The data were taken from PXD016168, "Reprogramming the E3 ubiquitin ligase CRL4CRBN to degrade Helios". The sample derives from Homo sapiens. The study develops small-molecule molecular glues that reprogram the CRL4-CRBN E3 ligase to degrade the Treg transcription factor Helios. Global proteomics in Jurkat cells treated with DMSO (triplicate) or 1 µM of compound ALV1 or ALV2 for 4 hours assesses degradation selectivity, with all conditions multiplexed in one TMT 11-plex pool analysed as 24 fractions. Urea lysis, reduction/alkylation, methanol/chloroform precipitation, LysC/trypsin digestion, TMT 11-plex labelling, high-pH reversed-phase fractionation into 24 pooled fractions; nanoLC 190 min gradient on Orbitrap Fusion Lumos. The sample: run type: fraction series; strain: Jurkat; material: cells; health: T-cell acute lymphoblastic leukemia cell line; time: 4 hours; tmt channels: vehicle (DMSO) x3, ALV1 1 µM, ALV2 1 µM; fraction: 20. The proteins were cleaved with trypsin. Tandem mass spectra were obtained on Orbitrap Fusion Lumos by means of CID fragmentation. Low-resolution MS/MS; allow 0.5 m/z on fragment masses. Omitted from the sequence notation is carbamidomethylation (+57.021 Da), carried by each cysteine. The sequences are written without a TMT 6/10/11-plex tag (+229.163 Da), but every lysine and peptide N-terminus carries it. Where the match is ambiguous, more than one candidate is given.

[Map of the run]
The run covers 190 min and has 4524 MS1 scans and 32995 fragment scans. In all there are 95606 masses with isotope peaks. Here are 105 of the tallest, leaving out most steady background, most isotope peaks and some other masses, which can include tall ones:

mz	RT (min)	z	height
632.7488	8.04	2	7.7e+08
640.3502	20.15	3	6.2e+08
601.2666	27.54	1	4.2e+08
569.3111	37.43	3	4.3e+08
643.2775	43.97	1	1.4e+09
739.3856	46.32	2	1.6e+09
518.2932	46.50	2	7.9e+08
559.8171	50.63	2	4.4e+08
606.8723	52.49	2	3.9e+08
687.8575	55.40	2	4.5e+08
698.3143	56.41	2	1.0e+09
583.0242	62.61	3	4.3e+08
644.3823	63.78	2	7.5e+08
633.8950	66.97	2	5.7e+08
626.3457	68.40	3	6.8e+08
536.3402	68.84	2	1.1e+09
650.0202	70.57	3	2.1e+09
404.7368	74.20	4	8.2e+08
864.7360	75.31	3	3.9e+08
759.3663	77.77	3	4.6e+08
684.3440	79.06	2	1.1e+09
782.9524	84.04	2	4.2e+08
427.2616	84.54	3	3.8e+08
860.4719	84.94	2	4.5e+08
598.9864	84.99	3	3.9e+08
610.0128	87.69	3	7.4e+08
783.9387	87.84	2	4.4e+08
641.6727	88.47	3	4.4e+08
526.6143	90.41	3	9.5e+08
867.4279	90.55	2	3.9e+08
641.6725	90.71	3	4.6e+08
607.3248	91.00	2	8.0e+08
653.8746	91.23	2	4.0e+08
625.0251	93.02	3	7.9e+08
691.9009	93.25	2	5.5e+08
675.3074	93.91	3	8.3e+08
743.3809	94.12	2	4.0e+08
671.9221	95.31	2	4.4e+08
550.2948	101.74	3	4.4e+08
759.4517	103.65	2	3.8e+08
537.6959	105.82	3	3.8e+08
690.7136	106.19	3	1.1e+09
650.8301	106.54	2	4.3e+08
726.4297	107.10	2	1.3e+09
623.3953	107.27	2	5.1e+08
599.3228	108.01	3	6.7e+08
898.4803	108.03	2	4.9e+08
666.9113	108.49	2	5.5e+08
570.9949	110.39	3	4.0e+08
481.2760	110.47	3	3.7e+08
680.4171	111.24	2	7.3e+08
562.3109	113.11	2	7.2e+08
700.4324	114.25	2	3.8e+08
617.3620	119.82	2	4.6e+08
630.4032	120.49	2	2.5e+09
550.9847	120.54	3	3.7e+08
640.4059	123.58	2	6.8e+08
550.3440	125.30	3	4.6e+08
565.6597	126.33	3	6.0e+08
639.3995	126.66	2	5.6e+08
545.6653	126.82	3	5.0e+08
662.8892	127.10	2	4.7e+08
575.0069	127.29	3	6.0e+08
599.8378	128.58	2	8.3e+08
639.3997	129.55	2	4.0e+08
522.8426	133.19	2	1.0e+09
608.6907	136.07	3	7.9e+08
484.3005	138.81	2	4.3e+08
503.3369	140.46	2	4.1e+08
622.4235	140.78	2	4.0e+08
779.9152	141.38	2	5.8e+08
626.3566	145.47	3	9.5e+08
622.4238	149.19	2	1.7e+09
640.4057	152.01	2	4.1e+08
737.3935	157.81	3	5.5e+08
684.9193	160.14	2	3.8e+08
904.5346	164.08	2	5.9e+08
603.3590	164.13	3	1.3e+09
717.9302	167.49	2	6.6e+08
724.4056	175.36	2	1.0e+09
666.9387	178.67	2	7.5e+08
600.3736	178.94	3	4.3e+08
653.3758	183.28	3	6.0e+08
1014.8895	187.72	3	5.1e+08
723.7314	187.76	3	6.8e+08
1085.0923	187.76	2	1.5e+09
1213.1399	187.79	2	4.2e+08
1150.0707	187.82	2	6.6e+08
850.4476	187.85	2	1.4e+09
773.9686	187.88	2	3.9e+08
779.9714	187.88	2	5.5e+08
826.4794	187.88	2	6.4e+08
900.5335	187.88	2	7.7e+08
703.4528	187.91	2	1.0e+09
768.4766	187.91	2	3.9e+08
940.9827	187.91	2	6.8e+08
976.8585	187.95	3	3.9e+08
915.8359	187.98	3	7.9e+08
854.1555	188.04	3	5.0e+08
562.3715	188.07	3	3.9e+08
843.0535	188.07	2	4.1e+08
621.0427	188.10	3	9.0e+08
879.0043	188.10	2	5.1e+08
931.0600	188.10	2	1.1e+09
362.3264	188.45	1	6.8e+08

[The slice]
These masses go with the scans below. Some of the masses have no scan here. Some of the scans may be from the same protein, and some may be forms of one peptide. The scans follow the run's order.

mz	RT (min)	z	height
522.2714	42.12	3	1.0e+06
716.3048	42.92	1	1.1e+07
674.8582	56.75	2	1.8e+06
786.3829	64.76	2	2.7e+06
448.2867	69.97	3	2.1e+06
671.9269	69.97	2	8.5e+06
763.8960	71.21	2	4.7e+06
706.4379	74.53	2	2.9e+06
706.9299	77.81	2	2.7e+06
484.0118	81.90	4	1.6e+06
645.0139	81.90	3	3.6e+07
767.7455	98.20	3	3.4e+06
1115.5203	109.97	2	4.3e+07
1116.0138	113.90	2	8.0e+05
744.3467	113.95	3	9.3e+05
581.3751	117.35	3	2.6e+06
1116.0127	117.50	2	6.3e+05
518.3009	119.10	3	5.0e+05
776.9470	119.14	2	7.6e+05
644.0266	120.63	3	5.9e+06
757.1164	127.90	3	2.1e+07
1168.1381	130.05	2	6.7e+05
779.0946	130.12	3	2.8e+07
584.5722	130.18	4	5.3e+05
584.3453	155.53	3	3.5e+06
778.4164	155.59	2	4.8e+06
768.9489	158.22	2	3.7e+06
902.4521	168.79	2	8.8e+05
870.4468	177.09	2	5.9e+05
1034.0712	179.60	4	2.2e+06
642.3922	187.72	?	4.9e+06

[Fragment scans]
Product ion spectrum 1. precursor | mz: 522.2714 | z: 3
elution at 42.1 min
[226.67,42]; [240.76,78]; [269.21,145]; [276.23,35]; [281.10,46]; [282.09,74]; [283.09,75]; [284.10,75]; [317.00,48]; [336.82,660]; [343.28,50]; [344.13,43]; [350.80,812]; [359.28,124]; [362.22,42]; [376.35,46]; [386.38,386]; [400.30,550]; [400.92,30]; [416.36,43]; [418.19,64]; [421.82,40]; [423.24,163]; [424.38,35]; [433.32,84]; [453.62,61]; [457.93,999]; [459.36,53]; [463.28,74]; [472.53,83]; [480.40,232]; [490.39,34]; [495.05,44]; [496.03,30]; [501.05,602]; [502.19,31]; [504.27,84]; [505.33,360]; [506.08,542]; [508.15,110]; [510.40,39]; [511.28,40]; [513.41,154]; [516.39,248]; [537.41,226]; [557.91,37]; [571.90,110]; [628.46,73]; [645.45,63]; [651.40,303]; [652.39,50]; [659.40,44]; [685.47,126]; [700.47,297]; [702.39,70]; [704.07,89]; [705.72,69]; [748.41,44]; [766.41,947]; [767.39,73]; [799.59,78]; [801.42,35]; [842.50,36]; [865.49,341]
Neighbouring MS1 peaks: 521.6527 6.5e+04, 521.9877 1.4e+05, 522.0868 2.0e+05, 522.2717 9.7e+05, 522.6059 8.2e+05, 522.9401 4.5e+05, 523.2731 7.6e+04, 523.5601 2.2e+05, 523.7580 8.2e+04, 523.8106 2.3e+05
Peak labels:
y2 +TR 276.23
y3 +M(+15.99) 423.24
y5 +EV 651.40
y6 +D 766.41
y7 +V 865.49
y7++ 433.32
b1 +I 343.28
b2 +H 480.40
b2++ 240.76
b3 +G 537.41
b3++ 269.21
b4 +Y 700.47
b4++ 350.80
b5 +V 799.59
b5++ 400.30
b6++ +D 457.93
b8++ +EV 571.90
b9++ +M(+15.99) 645.45
y4-H2O 504.27
y4-NH3 505.33
y6-H2O 748.41
b7-H2O++ 513.41
precursor-H2O+++ 516.39
y3 iso1 424.38
y5 iso1 652.39
y6 iso1 767.39
Candidate: IHGYVDEVM(+15.99)TR [99%]
Source protein: NAD-dependent protein deacylase sirtuin-6 (SIRT6, Q8N6T7)

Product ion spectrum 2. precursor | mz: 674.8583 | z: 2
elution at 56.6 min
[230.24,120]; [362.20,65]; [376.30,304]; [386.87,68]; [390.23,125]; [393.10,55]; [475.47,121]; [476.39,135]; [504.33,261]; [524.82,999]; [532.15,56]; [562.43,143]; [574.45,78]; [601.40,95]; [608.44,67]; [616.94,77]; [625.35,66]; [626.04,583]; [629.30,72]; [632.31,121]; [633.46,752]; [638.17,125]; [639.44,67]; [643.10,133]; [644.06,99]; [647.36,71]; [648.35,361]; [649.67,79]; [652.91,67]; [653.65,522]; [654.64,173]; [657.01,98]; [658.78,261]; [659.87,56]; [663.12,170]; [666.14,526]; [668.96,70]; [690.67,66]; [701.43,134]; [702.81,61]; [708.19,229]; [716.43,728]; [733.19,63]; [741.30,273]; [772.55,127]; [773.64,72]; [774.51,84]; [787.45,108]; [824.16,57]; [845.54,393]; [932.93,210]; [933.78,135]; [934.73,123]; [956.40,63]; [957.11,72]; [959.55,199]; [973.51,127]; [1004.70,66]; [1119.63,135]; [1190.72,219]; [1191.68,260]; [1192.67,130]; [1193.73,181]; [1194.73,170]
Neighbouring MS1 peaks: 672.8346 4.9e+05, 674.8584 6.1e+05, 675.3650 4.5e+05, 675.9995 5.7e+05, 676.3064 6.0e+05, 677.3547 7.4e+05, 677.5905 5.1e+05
Peak labels:
y1 +K 376.30
y2 +W 562.43
y3 +A 633.46
y5 +PD 845.54
y6 +N 959.55
b1 +C 390.23
b2 +N 504.33
b3 +P 601.40
b4 +D 716.43
b5 +A 787.45
b6 +W 973.51
b6-NH3 956.40
a1 362.20
a2 476.39
precursor-H2O++ 666.14
Candidate: CNPDAWK [99%]
Source protein: Bromodomain and WD repeat-containing protein 3 (BRWD3, Q6RI45)

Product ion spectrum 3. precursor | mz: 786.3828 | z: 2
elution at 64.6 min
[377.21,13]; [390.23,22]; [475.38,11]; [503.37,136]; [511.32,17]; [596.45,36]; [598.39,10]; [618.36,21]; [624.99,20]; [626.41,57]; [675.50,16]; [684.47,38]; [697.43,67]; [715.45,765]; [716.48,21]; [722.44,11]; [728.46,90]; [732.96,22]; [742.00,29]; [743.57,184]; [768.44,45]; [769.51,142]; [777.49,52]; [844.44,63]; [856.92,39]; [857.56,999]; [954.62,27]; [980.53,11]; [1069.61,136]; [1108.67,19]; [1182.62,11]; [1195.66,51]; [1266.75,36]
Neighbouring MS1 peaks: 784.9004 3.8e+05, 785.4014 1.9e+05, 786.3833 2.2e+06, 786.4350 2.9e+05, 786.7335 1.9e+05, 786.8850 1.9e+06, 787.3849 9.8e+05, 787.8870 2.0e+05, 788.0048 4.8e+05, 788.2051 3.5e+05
Peak labels:
y4 377.21
y7 +PGS 618.36
y8 +P 715.45
y9 +E 844.44
y11 +PQ 1069.61
b1 +C 390.23
b2 +L 503.37
b4 +PQ 728.46
b5 +E 857.56
b6 +P 954.62
b8 +PG 1108.67
b9 +S 1195.66
b10 +A 1266.75
y8-H2O 697.43
a2 475.38
precursor-H2O++ 777.49
y8 iso1 716.48
Candidate: CLPQEPPGSATDA [99%]
Source protein: Patatin-like phospholipase domain-containing protein 6 (PNPLA6, Q8IY17)

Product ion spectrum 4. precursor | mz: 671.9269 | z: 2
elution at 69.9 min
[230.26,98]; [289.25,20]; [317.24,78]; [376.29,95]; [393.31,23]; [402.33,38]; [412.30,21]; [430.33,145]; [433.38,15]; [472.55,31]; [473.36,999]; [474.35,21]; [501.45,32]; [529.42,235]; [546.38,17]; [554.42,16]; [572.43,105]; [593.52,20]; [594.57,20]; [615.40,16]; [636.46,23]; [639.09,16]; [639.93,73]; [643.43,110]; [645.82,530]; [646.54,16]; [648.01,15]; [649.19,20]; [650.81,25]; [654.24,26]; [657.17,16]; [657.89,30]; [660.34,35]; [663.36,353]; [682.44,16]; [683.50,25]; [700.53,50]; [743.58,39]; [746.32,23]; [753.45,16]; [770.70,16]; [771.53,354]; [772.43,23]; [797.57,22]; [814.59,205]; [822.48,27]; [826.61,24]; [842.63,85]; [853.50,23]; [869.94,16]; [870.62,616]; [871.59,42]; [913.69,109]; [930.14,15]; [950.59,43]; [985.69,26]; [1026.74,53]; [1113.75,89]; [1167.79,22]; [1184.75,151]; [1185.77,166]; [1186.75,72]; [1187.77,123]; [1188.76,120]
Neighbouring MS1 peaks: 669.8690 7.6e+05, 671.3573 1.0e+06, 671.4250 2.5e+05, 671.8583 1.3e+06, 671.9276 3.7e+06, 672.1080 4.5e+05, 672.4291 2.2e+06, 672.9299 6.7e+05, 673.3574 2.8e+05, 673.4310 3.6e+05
Peak labels:
y1 +K 376.29
y2 +P 473.36
y3 +V 572.43
y4 +Q 700.53
y5 +N 814.59
y6 +V 913.69
y7 +L 1026.74
b1 +S 317.24
b2 +L 430.33
b3 +V 529.42
b4 +N 643.43
b5 +Q 771.53
b6 +V 870.62
y3-H2O 554.42
y4-NH3 683.50
y5-NH3 797.57
b2-H2O 412.30
b6-NH3 853.50
b7-NH3 950.59
a1 289.25
a2 402.33
a3 501.45
a5 743.58
a6 842.63
precursor-H2O++ 663.36
y2 iso1 474.35
b5 iso1 772.43
b6 iso1 871.59
Candidate: SLVNQVPK [99%]
Source protein: Eukaryotic translation initiation factor 3 subunit F (EIF3F, O00303)

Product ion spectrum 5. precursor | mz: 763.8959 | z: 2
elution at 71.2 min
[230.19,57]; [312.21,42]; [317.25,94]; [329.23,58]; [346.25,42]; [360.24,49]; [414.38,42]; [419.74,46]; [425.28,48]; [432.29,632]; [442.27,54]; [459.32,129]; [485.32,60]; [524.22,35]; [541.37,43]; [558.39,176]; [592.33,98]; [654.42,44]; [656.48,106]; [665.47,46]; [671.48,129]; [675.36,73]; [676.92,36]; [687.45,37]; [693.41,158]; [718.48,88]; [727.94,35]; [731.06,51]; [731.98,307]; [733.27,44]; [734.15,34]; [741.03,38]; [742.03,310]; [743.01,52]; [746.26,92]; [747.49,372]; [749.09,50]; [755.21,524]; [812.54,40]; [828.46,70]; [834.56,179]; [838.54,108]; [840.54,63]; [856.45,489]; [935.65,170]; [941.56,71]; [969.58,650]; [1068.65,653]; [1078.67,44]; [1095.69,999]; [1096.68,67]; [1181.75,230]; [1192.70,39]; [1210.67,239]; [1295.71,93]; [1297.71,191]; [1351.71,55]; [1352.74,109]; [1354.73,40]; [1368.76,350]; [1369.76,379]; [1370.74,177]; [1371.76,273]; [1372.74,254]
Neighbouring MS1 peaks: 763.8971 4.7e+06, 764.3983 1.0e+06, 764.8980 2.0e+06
Peak labels:
y3 +NGR 346.25
y4 +L 459.32
y5 +V 558.39
y6 +I 671.48
y7 +Y 834.56
y8 +T 935.65
y9 +C 1095.69
y10 +D 1210.67
b1 +S 317.25
b2 +D 432.29
b3 +C 592.33
b4 +T 693.41
b5 +Y 856.45
b6 +I 969.58
b7 +V 1068.65
b8 +L 1181.75
b9 +N 1295.71
b10 +G 1352.74
y3-NH3 329.23
y4-NH3 442.27
y5-NH3 541.37
y6-NH3 654.42
y9-NH3 1078.67
y10-H2O 1192.70
b2-H2O 414.38
b4-H2O 675.36
b5-H2O 838.54
a4 665.47
a5 828.46
a6 941.56
precursor-H2O++ 755.21
y9 iso1 1096.68
Candidate: SDCTYIVLNGR [99%]
Source protein: Patatin-like phospholipase domain-containing protein 6 (PNPLA6, Q8IY17)

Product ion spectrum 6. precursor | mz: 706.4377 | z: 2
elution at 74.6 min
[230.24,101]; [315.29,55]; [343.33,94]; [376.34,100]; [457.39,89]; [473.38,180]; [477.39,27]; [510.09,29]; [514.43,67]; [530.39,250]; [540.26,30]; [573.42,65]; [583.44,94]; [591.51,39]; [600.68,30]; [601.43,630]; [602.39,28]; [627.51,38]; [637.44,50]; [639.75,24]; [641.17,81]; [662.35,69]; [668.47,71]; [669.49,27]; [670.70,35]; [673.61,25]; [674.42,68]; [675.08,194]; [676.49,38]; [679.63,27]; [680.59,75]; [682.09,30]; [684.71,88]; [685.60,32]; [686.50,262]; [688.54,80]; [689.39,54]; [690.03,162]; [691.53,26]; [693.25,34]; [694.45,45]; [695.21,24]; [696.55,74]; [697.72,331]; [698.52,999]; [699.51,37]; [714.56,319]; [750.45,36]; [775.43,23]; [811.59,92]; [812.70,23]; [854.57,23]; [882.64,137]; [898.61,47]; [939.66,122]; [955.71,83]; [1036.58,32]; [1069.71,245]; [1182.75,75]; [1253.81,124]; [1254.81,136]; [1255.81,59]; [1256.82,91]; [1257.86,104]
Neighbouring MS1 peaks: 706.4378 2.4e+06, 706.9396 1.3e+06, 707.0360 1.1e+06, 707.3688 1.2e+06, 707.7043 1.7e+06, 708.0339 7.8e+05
Peak labels:
y1 +K 376.34
y2 +P 473.38
y3 +G 530.39
y5 +PA 698.52
y7 +SI 898.61
y8 +G 955.71
y9 +N 1069.71
b1 +I 343.33
b2 +N 457.39
b3 +G 514.43
b5 +SI 714.56
b7 +PA 882.64
b8 +G 939.66
b9 +P 1036.58
b5-H2O 696.55
a1 315.29
a4 573.42
a5 686.50
a7 854.57
b4-H2O or y4-H2O 583.44
y4 or b4 601.43
y6 or b6 811.59
precursor-H2O++ 697.72
y5 iso1 699.51
Candidate: INGSIPAGPK [99%]
Source protein: NAD-dependent protein deacylase sirtuin-6 (SIRT6, Q8N6T7)

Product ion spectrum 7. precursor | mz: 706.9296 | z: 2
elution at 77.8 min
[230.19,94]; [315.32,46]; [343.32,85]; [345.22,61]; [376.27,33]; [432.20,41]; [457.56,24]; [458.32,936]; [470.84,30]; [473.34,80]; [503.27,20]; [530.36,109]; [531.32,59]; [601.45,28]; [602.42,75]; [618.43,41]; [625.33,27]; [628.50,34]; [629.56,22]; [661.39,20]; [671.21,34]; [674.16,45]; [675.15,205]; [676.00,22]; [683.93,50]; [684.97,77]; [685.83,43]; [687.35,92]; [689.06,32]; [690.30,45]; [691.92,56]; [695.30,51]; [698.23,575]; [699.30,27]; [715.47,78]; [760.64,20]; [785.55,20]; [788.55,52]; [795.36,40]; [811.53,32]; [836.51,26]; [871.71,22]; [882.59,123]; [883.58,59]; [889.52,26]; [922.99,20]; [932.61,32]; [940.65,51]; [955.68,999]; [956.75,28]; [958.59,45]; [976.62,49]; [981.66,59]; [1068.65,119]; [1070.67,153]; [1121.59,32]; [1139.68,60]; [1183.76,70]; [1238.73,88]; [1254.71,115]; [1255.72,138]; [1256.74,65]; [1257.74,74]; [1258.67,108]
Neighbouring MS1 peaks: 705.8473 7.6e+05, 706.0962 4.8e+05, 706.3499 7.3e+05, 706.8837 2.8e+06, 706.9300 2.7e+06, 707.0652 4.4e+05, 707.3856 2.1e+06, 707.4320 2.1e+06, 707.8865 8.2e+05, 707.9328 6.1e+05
Relative to scan 6, the neutral mass is about 0.98 Da heavier. The peaks in common include scan 6's b1, y1, y2, y3 and y8.
Peak labels:
y1 +K 376.27
y2 +P 473.34
y3 +G 530.36
y4 +A 601.45
y6 +IP 811.53
y8 +GS 955.68
y9 +N(+0.98) 1070.67
b1 +I 343.32
b2 +N(+0.98) 458.32
b4 +GS 602.42
b5 +I 715.47
b7 +PA 883.58
b8 +G 940.65
a1 315.32
precursor-H2O++ 698.23
y8 iso1 956.75
Candidate: IN(+0.98)GSIPAGPK [99%]
Source protein: NAD-dependent protein deacylase sirtuin-6 (SIRT6, Q8N6T7)

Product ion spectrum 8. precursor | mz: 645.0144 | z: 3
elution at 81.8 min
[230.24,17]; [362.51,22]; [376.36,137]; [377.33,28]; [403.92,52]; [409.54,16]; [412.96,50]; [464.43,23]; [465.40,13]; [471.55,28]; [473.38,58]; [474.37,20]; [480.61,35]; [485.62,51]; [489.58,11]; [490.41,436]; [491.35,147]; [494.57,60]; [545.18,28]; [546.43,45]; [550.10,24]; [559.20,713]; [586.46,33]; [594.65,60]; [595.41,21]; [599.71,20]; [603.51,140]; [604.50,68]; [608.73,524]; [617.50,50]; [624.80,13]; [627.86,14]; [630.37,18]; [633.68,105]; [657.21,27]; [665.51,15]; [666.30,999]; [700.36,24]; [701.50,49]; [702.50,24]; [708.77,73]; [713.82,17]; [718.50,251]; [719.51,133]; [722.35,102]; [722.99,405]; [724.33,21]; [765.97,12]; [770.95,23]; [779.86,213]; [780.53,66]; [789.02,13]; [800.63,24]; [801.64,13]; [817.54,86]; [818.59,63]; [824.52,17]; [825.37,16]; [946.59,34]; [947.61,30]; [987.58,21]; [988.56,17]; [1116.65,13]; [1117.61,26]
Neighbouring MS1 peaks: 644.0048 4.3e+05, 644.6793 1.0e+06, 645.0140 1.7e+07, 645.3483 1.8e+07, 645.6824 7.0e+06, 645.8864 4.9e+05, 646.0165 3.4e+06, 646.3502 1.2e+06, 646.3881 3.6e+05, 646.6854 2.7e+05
Peak labels:
y1 +K 376.36
y2 +N 490.41
y3 +L 603.51
y4 +D 718.50
y5 +V 817.54
y6 +E 946.59
b2 +PH 464.43
b5 +MQT 824.52
b5++ 412.96
b6 +Y 987.58
b7 +E 1116.65
b7++ 559.20
b8++ +V 608.73
b9++ +D 666.30
b10++ +L 722.35
b11++ +N 779.86
y2-NH3 473.38
y3-NH3 586.46
y4-NH3 701.50
y5-NH3 800.63
y1 iso1 377.33
y2-NH3 iso1 474.37
y2 iso1 491.35
y3 iso1 604.50
y4-NH3 iso1 702.50
y4 iso1 719.51
y5-NH3 iso1 801.64
Candidate: PHMQTYEVDLNK [99%]
Source protein: Succinate dehydrogenase [ubiquinone] iron-sulfur subunit, mitochondrial (SDHB, P21912)

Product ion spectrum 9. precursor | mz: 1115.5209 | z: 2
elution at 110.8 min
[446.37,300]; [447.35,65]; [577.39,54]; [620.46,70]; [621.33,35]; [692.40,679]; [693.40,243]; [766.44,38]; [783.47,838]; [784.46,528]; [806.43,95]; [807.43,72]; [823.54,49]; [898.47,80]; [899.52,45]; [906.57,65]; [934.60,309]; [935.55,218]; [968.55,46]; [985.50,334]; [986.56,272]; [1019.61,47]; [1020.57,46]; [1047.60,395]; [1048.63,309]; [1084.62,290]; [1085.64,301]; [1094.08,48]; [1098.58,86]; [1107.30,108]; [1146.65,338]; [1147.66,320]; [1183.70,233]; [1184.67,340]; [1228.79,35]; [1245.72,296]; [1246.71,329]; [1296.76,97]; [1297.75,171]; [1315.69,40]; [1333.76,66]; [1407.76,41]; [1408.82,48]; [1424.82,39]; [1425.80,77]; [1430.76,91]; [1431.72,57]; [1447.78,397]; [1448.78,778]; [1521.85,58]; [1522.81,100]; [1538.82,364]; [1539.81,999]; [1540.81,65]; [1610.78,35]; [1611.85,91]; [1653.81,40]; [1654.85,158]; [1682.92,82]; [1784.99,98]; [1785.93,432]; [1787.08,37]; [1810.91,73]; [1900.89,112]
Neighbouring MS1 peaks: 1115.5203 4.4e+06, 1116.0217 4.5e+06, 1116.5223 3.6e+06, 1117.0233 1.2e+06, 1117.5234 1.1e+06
Peak labels:
y5 620.46
y6 +Y 783.47
y7 +D 898.47
y8 +S 985.50
y9 +V 1084.62
y10 +V 1183.70
y11 +I 1296.76
y12 +Q 1424.82
y13 +N 1538.82
y14 +D 1653.81
y15 +M 1784.99
b2 +TD 446.37
b3 +M 577.39
b4 +D 692.40
b5 +N 806.43
b6 +Q 934.60
b7 +I 1047.60
b8 +V 1146.65
b9 +V 1245.72
b11 +SD 1447.78
b12 +Y 1610.78
y6-NH3 766.44
y8-NH3 968.55
y12-NH3 1407.76
y13-NH3 1521.85
b9-NH3 1228.79
b10-NH3 1315.69
b11-NH3 1430.76
a6 906.57
a7 1019.61
b2 iso1 447.35
y5 iso1 621.33
b4 iso1 693.40
y6 iso1 784.46
y7 iso1 899.52
b6 iso1 935.55
b7 iso1 1048.63
b11-NH3 iso1 1431.72
Candidate: TDMDNQIVVSDYAQMDR [99%]
Source protein: T-complex protein 1 subunit delta (CCT4, P50991)

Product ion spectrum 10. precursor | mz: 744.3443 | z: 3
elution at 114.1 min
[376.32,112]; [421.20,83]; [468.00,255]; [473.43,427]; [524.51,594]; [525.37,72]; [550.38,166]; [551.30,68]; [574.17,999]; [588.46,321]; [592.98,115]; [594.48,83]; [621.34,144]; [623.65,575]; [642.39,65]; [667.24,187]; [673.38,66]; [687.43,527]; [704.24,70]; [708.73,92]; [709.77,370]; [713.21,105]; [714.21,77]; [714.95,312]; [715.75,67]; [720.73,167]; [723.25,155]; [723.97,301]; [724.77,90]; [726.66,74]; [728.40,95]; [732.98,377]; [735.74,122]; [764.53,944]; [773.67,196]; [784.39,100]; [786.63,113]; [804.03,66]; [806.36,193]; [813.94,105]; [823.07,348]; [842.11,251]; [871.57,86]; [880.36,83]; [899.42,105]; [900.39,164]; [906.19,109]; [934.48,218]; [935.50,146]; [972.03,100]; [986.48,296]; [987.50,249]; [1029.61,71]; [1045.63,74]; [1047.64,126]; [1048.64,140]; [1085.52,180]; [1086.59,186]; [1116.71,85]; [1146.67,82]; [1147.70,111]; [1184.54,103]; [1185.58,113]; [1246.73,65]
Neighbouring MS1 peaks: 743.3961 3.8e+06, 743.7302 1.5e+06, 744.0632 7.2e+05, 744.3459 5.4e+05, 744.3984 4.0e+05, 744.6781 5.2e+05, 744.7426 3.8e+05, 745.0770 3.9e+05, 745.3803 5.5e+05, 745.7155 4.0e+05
Relative to scan 9, the neutral mass is about 0.98 Da heavier. The peaks in common include scan 9's b5, b6, b7 and b8.
Peak labels:
y3 +MDR 421.20
y4 +Q(+0.98) 550.38
y5 +A 621.34
y6 +Y 784.39
y7 +D 899.42
y8 +S 986.48
y9 +V 1085.52
y10 +V 1184.54
y10++ 592.98
b5 806.36
b6 +Q 934.48
b7 +I 1047.64
b7++ 524.51
b8 +V 1146.67
b8++ 574.17
b9++ +V 623.65
b10++ +S 667.24
b14++ 906.19
y4 iso1 551.30
b6 iso1 935.50
Candidate: TDMDNQIVVSDYAQ(+0.98)MDR [90%]
Source protein: T-complex protein 1 subunit delta (CCT4, P50991)

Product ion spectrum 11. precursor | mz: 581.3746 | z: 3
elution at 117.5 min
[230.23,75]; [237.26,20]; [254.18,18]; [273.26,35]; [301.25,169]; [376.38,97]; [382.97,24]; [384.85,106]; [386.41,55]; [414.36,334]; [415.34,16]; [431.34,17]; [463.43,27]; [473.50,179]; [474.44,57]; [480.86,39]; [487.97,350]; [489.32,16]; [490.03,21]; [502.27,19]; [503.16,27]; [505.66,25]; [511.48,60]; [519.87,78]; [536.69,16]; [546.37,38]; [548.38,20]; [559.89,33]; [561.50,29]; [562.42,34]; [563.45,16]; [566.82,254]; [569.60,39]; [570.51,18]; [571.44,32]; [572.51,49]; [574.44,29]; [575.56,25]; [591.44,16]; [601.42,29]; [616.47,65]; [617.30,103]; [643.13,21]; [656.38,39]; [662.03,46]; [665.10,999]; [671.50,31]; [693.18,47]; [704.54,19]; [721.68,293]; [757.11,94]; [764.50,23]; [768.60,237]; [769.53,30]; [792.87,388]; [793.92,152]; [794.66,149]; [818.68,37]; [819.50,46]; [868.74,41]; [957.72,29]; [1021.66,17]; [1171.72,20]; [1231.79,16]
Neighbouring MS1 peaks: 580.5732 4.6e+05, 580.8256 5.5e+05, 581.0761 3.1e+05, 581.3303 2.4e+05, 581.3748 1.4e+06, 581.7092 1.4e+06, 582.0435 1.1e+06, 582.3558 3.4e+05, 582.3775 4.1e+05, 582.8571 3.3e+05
Peak labels:
y1 +K 376.38
y2 +P 473.50
y3 +T 574.44
y4 +P 671.50
y5 +P 768.60
y5++ 384.85
y7 +PR 1021.66
y9 +PL 1231.79
y9++ 616.47
y10++ +P 665.10
b1 +A 301.25
b2 +L 414.36
b6 818.68
b7++ +R 487.97
b7-NH3 957.72
a1 273.26
a2 386.41
y11++ or b5 721.68
b2 iso1 415.34
y2 iso1 474.44
y5 iso1 769.53
Candidate: ALPPLPRPPTPK [99%]
Source protein: NAD-dependent protein deacylase sirtuin-6 (SIRT6, Q8N6T7)

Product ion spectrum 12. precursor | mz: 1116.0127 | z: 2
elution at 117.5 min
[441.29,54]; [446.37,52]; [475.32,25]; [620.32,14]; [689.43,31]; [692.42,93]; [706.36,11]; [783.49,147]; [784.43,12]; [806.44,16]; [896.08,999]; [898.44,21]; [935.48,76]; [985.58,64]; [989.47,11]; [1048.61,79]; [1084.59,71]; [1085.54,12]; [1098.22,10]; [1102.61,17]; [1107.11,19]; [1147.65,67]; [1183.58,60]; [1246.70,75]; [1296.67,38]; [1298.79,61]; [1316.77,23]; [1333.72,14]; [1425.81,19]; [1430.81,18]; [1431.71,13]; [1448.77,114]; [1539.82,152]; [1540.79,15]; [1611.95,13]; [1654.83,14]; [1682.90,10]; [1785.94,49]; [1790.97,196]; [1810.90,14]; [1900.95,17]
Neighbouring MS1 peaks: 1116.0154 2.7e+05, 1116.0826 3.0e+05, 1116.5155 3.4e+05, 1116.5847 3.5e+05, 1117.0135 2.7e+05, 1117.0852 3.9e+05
Relative to scan 9, the neutral mass is about 0.98 Da heavier. The peaks in common include that scan's b4, b5, y6, y7, y8, y9, y10 and y11.
Peak labels:
y6 783.49
y7 +D 898.44
y8 +S 985.58
y9 +V 1084.59
y10 +V 1183.58
y11 +I 1296.67
y13 +NQ(+0.98) 1539.82
y15 +MD 1785.94
b2 +TD 446.37
b4 +MD 692.42
b5 +N 806.44
b6 +Q(+0.98) 935.48
b7 +I 1048.61
b8 +V 1147.65
b9 +V 1246.70
b10 +S 1333.72
b11 +D 1448.77
b13 +YA 1682.90
b14 +Q 1810.90
b10-NH3 1316.77
b11-H2O 1430.81
y6 iso1 784.43
y9 iso1 1085.54
y13 iso1 1540.79
Candidate: TDMDNQ(+0.98)IVVSDYAQMDR [90%]; or TDMDN(+0.98)QIVVSDYAQMDR [5%]
Source protein: T-complex protein 1 subunit delta (CCT4, P50991)

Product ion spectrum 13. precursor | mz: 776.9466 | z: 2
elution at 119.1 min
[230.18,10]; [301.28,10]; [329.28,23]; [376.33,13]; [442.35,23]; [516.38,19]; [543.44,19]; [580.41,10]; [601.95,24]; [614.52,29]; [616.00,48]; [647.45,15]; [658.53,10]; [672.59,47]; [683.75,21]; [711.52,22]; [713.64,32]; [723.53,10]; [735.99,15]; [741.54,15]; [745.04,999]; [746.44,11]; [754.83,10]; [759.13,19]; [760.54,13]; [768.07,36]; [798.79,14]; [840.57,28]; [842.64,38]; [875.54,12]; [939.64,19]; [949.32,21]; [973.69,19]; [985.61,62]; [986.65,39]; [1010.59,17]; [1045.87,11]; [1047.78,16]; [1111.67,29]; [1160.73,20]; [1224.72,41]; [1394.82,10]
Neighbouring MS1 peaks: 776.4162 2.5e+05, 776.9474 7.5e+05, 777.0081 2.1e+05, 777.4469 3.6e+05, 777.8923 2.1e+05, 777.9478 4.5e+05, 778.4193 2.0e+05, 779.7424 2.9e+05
Peak labels:
y3 +GM(+15.99)K 580.41
y4 +M 711.52
y5 +E 840.57
y8 +TAV 1111.67
y9 +L 1224.72
b1 +V 329.28
b2 +L 442.35
b3 +T 543.44
b4 +A 614.52
b5 +V 713.64
b6 +E 842.64
b7 +M 973.69
b9-NH3 1160.73
precursor-H2O++ 768.07
Candidate: VLTAVEMGM(+15.99)K [98%]
Source protein: Serine/threonine-protein kinase RIO2 (RIOK2, Q9BVS4)

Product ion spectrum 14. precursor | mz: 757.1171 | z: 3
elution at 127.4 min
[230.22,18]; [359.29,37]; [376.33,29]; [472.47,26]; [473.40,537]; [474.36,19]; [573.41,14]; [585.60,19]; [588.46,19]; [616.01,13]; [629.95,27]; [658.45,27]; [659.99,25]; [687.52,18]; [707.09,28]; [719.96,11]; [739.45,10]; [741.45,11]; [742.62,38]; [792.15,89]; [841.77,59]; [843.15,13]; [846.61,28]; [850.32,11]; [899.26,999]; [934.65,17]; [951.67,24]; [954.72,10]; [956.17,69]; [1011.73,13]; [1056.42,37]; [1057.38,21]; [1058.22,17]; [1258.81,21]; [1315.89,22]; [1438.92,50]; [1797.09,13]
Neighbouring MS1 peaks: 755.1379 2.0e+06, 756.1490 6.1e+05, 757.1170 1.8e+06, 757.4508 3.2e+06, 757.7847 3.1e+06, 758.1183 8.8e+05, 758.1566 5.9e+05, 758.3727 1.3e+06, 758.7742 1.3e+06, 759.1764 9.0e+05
Peak labels:
y1 +K 376.33
y2 +P 473.40
y3 +D 588.46
y4 +V 687.52
y7 +PVA 954.72
y8 +G 1011.73
y11++ +PPL 659.99
y16++ 956.17
b4 741.45
b6 +PL 951.67
b9 +PPL 1258.81
b9++ 629.95
b10 +G 1315.89
b10++ 658.45
b11++ +P 707.09
b13++ +VA 792.15
b14++ +V 841.77
b15 +D 1797.09
b15++ 899.26
y2 iso1 474.36
Candidate: EPERPLPPLGPVAVDPK [99%]
Source protein: UPF0235 protein C15orf40 (C15orf40, Q8WUR7)

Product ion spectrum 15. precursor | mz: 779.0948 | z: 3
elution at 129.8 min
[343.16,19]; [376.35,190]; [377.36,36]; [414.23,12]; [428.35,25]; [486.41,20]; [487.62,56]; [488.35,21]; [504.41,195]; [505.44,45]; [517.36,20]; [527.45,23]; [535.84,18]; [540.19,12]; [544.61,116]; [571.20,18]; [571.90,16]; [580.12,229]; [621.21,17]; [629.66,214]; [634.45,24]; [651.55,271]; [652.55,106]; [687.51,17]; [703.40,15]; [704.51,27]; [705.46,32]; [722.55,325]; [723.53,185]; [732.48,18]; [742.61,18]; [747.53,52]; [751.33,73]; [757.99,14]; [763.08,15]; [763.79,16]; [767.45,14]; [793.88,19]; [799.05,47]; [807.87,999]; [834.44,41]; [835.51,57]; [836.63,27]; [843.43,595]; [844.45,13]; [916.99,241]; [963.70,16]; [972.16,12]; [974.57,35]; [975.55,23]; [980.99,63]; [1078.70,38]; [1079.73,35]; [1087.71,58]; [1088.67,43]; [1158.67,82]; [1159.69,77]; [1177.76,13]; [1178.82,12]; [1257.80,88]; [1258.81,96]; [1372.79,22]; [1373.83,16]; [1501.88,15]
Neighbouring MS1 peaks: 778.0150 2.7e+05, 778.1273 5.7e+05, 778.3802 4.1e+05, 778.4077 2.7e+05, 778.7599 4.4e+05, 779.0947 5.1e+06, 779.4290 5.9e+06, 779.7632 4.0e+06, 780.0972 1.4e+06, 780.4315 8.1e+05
Peak labels:
y1 +K 376.35
y2 +Q 504.41
y3 +F 651.55
y4 +A 722.55
y5 +I 835.51
y7 +DQ 1078.70
y8 +V 1177.76
b3 +TGE 517.36
b5 +SQ 732.48
b8 +NQL 1087.71
b8++ 544.61
b9 +A 1158.67
b9++ 580.12
b10 +V 1257.80
b10++ 629.66
b11 +D 1372.79
b13++ +QI 807.87
b14++ +A 843.43
y3-NH3 634.45
y4-NH3 705.46
y1 iso1 377.36
y2 iso1 505.44
y3 iso1 652.55
y4 iso1 723.53
y5 iso1 836.63
b8 iso1 1088.67
y8 iso1 1178.82
b11 iso1 1373.83
Candidate: TGESQNQLAVDQIAFQK [99%]
Source protein: Fanconi anemia group D2 protein (FANCD2, Q9BXW9)

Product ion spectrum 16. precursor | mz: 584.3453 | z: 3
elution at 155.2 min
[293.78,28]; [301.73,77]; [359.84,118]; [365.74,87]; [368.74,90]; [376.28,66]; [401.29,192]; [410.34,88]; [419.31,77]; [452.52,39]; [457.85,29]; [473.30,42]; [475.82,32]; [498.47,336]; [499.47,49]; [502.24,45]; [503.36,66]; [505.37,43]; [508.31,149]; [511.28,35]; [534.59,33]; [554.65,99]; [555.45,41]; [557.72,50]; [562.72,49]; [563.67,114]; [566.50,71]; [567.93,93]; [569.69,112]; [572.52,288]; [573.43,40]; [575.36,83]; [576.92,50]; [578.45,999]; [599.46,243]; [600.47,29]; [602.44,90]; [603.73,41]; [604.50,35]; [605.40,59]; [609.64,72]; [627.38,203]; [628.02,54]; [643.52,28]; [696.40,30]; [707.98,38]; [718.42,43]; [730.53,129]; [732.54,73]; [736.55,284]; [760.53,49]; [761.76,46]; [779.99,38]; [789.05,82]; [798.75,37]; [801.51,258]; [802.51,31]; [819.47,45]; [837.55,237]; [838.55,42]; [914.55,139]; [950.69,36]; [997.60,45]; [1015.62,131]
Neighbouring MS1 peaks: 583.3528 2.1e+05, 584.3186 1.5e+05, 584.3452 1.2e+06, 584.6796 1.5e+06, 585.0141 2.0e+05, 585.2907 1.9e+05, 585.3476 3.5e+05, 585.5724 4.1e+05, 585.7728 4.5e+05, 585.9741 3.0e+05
Peak labels:
y3 +LLR 401.29
y4 +P 498.47
y5 +T 599.46
y6 +H 736.55
y6++ 368.74
y7 +T 837.55
y7++ 419.31
y8 +L 950.69
y8++ 475.82
y10++ +QA 575.36
b2 +CI 503.36
b3 +V 602.44
b4 +Q 730.53
b4++ 365.74
b5 +A 801.51
b6 +L 914.55
b6++ 457.85
b7 +T 1015.62
b7++ 508.31
b8++ +H 576.92
b9++ +T 627.38
b11++ +PL 732.54
b12++ +L 789.05
y6-H2O++ 359.84
y7-H2O++ 410.34
b7-H2O 997.60
b8-H2O++ 567.93
precursor-H2O+++ 578.45
y5 iso1 600.47
b5 iso1 802.51
y7 iso1 838.55
Candidate: CIVQALTHTPLLR [90%]; or CIVQALTHTPILR [10%]
Source protein: Ubiquitin carboxyl-terminal hydrolase 22 (USP22, Q9UPT9) (or a close relative)

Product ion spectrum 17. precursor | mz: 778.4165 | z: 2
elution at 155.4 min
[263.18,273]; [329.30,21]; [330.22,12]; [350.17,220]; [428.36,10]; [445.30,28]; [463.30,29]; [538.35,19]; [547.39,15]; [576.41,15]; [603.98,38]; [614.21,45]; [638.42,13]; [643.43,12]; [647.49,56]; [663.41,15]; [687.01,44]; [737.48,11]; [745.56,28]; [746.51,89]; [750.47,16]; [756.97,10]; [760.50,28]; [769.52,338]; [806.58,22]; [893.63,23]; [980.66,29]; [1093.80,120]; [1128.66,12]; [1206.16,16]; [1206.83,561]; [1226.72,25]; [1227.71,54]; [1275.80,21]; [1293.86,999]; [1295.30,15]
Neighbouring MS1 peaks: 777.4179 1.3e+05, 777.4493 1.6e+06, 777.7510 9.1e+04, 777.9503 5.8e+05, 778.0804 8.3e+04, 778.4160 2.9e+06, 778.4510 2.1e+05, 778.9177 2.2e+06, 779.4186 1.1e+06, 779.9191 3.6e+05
Peak labels:
y2 +PM(+15.99) 263.18
y3 +S 350.17
y4 +L 463.30
y5 +L 576.41
y11 1227.71
b1 +V 329.30
b5 806.58
b6 +S 893.63
b7 +S 980.66
b8 +L 1093.80
b9 +L 1206.83
b10 +S 1293.86
y4-H2O 445.30
b10-H2O 1275.80
precursor-H2O++ 769.52
Candidate: VVSQYSSLLSPM(+15.99) [99%]
Source protein: T-complex protein 1 subunit delta (CCT4, P50991)

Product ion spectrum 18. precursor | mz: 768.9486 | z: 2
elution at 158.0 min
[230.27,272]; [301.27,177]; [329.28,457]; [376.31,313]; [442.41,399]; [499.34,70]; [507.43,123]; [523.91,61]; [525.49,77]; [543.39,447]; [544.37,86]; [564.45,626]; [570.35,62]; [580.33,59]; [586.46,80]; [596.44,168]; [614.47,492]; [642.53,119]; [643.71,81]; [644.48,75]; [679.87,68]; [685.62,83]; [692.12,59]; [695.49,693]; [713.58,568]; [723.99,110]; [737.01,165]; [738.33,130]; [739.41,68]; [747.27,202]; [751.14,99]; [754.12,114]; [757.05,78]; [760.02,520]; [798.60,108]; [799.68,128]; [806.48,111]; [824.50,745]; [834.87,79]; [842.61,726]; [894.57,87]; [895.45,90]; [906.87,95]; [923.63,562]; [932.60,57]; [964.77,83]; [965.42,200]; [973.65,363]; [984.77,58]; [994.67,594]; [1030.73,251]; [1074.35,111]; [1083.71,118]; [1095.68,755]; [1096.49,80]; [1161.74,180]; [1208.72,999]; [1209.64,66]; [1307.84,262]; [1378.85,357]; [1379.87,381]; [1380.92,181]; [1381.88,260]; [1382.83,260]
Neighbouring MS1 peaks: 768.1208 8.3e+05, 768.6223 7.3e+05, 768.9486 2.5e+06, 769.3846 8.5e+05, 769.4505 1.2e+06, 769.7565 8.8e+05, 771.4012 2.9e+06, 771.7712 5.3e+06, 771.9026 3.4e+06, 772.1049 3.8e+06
Against scan 13, this peptide measures about 16.00 Da lighter. The peaks in common include scan 13's b1, b2, b3, b4, b5, b6 and b7. Moved by the same mass: that scan's y3 to 564.45, y4 to 695.49, y5 to 824.50, y8 to 1095.68, y9 to 1208.72.
Peak labels:
y1 +K 376.31
y2 +M 507.43
y3 +G 564.45
y4 +M 695.49
y5 +E 824.50
y6 +V 923.63
y7 +A 994.67
y8 +T 1095.68
y9 +L 1208.72
b1 +V 329.28
b2 +L 442.41
b3 +T 543.39
b4 +A 614.47
b5 +V 713.58
b6 +E 842.61
b7 +M 973.65
b8 +G 1030.73
b9 +M 1161.74
y5-H2O 806.48
b3-H2O 525.49
b4-H2O 596.44
a1 301.27
a4 586.46
precursor-H2O++ 760.02
b3 iso1 544.37
y8 iso1 1096.49
y9 iso1 1209.64
Candidate: VLTAVEMGMK [99%]
Source protein: Serine/threonine-protein kinase RIO2 (RIOK2, Q9BVS4)

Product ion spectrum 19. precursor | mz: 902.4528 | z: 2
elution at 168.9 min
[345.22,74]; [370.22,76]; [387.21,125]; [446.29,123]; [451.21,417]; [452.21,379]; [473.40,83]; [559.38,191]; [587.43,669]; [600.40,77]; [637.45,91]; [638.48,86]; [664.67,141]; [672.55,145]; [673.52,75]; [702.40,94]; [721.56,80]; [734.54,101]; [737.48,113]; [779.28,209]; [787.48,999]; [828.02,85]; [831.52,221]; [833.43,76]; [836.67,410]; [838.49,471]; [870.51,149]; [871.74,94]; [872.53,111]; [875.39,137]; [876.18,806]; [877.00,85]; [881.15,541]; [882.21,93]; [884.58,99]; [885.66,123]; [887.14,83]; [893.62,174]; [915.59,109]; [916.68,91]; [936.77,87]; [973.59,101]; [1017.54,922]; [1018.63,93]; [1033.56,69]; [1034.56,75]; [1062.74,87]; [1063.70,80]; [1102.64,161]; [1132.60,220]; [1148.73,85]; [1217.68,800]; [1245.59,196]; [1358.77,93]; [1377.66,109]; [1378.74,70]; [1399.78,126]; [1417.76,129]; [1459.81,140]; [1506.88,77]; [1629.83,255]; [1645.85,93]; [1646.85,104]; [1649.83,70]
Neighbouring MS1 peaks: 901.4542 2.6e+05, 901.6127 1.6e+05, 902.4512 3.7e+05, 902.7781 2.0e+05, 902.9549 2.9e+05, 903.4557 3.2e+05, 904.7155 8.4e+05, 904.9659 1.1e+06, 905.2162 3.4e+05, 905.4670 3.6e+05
Peak labels:
y3 +PDR 387.21
y5 +SL 587.43
y6 +D 702.40
y7 +E 831.52
y8 +W 1017.54
y9 +D 1132.60
y10 +L 1245.59
y11 +I 1358.77
y12 +T 1459.81
b1 +D 345.22
b2 +T 446.29
b3 +I 559.38
b4 +L 672.55
b5 +D 787.48
b6 +W 973.59
b7 +E 1102.64
b8 +D 1217.68
b10 +SL 1417.76
b12 +PD 1629.83
y3-NH3 370.22
y12-H2O++ 721.56
b10-H2O 1399.78
precursor-H2O++ 893.62
b4 iso1 673.52
y8 iso1 1018.63
Candidate: DTILDWEDSLPDR [99%]
Source protein: NAD-dependent protein deacylase sirtuin-6 (SIRT6, Q8N6T7)

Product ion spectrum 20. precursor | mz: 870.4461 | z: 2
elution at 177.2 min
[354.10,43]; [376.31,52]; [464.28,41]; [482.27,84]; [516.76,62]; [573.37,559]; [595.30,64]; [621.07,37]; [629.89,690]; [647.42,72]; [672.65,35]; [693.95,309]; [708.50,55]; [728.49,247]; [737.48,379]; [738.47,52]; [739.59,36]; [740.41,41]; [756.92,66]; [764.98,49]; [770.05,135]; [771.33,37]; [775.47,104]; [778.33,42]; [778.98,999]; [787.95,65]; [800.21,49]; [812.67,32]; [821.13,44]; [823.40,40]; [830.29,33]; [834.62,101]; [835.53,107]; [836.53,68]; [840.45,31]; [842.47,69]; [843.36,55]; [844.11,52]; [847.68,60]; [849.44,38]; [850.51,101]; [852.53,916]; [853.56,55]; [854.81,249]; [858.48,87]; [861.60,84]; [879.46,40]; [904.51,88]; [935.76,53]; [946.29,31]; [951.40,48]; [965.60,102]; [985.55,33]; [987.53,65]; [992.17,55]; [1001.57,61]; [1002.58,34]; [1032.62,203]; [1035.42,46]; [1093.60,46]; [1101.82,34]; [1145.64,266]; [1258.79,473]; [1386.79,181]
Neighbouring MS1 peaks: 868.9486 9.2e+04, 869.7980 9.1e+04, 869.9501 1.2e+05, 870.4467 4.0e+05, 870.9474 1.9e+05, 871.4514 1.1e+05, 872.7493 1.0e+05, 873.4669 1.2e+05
Peak labels:
y3 +STF 354.10
y4 +Q 482.27
y5 +L 595.30
y6 +L 708.50
y8 +EQ 965.60
y9 +Q 1093.60
b4 647.42
b5 +Q 775.47
b6 +E 904.51
b7 +Q 1032.62
b8 +L 1145.64
b9 +L 1258.79
b10 +Q 1386.79
y4-H2O 464.28
precursor-H2O++ 861.60
Candidate: SGCIQEQLLQSTF [99%]
Source protein: Fanconi anemia group D2 protein (FANCD2, Q9BXW9)

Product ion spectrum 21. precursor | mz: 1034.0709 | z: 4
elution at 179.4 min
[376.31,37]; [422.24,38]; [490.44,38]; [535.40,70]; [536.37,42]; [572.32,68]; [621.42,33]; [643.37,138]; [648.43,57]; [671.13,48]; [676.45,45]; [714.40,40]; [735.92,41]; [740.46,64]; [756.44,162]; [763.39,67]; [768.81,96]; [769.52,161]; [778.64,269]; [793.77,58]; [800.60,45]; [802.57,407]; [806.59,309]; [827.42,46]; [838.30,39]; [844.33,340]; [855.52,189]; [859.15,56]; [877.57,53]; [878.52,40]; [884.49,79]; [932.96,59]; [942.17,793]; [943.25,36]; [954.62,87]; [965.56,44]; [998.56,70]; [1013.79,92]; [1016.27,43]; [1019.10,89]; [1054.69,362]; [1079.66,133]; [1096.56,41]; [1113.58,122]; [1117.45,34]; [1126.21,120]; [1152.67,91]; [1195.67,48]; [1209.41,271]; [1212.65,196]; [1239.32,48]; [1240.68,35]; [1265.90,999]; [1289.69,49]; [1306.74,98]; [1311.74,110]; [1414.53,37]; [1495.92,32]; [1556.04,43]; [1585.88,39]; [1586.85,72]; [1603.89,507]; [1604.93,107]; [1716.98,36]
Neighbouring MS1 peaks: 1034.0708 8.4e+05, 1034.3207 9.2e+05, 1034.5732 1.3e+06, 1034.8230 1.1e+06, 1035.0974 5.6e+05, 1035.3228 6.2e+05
Peak labels:
y1 +K 376.31
y2 +N 490.44
y4 +GE 676.45
y5 +S 763.39
y7 +SD 965.56
y8 +N 1079.66
y10 +NI 1306.74
y13 +PSI 1603.89
y13++ 802.57
y14 +I 1716.98
y14++ 859.15
y17++ +PVL 1013.79
y19++ +PQ 1126.21
b7++ 621.42
b8++ +V 671.13
b9++ +S 714.40
b10 +Q 1556.04
b10++ 778.64
b12++ +PT 877.57
b13++ +E 942.17
b15++ +PQ 1054.69
b17++ +PV 1152.67
b18++ +L 1209.41
b19++ +I 1265.90
b22++ +PSI 1414.53
y13-H2O 1585.88
y13-NH3 1586.85
b10-H2O++ 769.52
y13 iso1 1604.93
Candidate: KEPEVTVVSQPTEPQPVLIPSININSDSGENK [99%]
Source protein: STE20-like serine/threonine-protein kinase (SLK, Q9H2G2)

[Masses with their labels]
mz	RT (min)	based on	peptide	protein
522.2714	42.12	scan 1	IHGYVDEVM(+15.99)TR	SIRT6
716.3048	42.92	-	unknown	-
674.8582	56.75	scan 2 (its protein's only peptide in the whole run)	CNPDAWK	BRWD3 (rests on one peptide)
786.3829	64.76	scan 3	CLPQEPPGSATDA	PNPLA6
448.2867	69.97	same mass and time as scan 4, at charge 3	SLVNQVPK	EIF3F
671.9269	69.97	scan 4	SLVNQVPK	EIF3F
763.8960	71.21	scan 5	SDCTYIVLNGR	PNPLA6
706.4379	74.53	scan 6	INGSIPAGPK	SIRT6
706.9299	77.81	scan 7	IN(+0.98)GSIPAGPK	SIRT6
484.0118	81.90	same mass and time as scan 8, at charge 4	PHMQTYEVDLNK	SDHB
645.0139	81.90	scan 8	PHMQTYEVDLNK	SDHB
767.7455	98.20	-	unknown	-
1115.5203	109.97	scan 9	TDMDNQIVVSDYAQMDR	CCT4
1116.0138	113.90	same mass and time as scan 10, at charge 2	TDMDNQIVVSDYAQ(+0.98)MDR	CCT4
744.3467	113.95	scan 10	TDMDNQIVVSDYAQ(+0.98)MDR	CCT4
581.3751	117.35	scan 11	ALPPLPRPPTPK	SIRT6
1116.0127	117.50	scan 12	TDMDNQ(+0.98)IVVSDYAQMDR (site uncertain)	CCT4
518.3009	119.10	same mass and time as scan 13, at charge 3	VLTAVEMGM(+15.99)K	RIOK2
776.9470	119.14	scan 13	VLTAVEMGM(+15.99)K	RIOK2
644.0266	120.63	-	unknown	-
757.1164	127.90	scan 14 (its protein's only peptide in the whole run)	EPERPLPPLGPVAVDPK	C15orf40 (rests on one peptide)
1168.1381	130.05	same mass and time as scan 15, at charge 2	TGESQNQLAVDQIAFQK	FANCD2
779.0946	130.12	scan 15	TGESQNQLAVDQIAFQK	FANCD2
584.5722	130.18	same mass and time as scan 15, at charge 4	TGESQNQLAVDQIAFQK	FANCD2
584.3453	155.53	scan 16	CIVQALTHTPLLR	USP22 (or a close relative)
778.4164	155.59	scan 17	VVSQYSSLLSPM(+15.99)	CCT4
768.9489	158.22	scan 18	VLTAVEMGMK	RIOK2
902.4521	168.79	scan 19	DTILDWEDSLPDR	SIRT6
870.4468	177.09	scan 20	SGCIQEQLLQSTF	FANCD2
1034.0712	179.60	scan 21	KEPEVTVVSQPTEPQPVLIPSININSDSGENK	SLK
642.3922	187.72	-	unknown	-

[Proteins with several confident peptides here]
- Scans 1, 6, 7, 11 and 19: 4 peptides of NAD-dependent protein deacylase sirtuin-6 (SIRT6, Q8N6T7). These scans cover residues 183-195, 254-264, 285-296 and 307-316 of its 355 residues.
- Scans 3 and 5: 2 peptides of Patatin-like phospholipase domain-containing protein 6 (PNPLA6, Q8IY17). These scans cover residues 663-673 and 1363-1375 of its 1375 residues.
- Scans 9, 10, 12 and 17: 2 peptides of T-complex protein 1 subunit delta (CCT4, P50991). These scans cover residues 175-186 and 258-274 of its 539 residues.
- Scans 15 and 20: 2 peptides of Fanconi anemia group D2 protein (FANCD2, Q9BXW9). These scans cover residues 61-77 and 409-421 of its 1451 residues.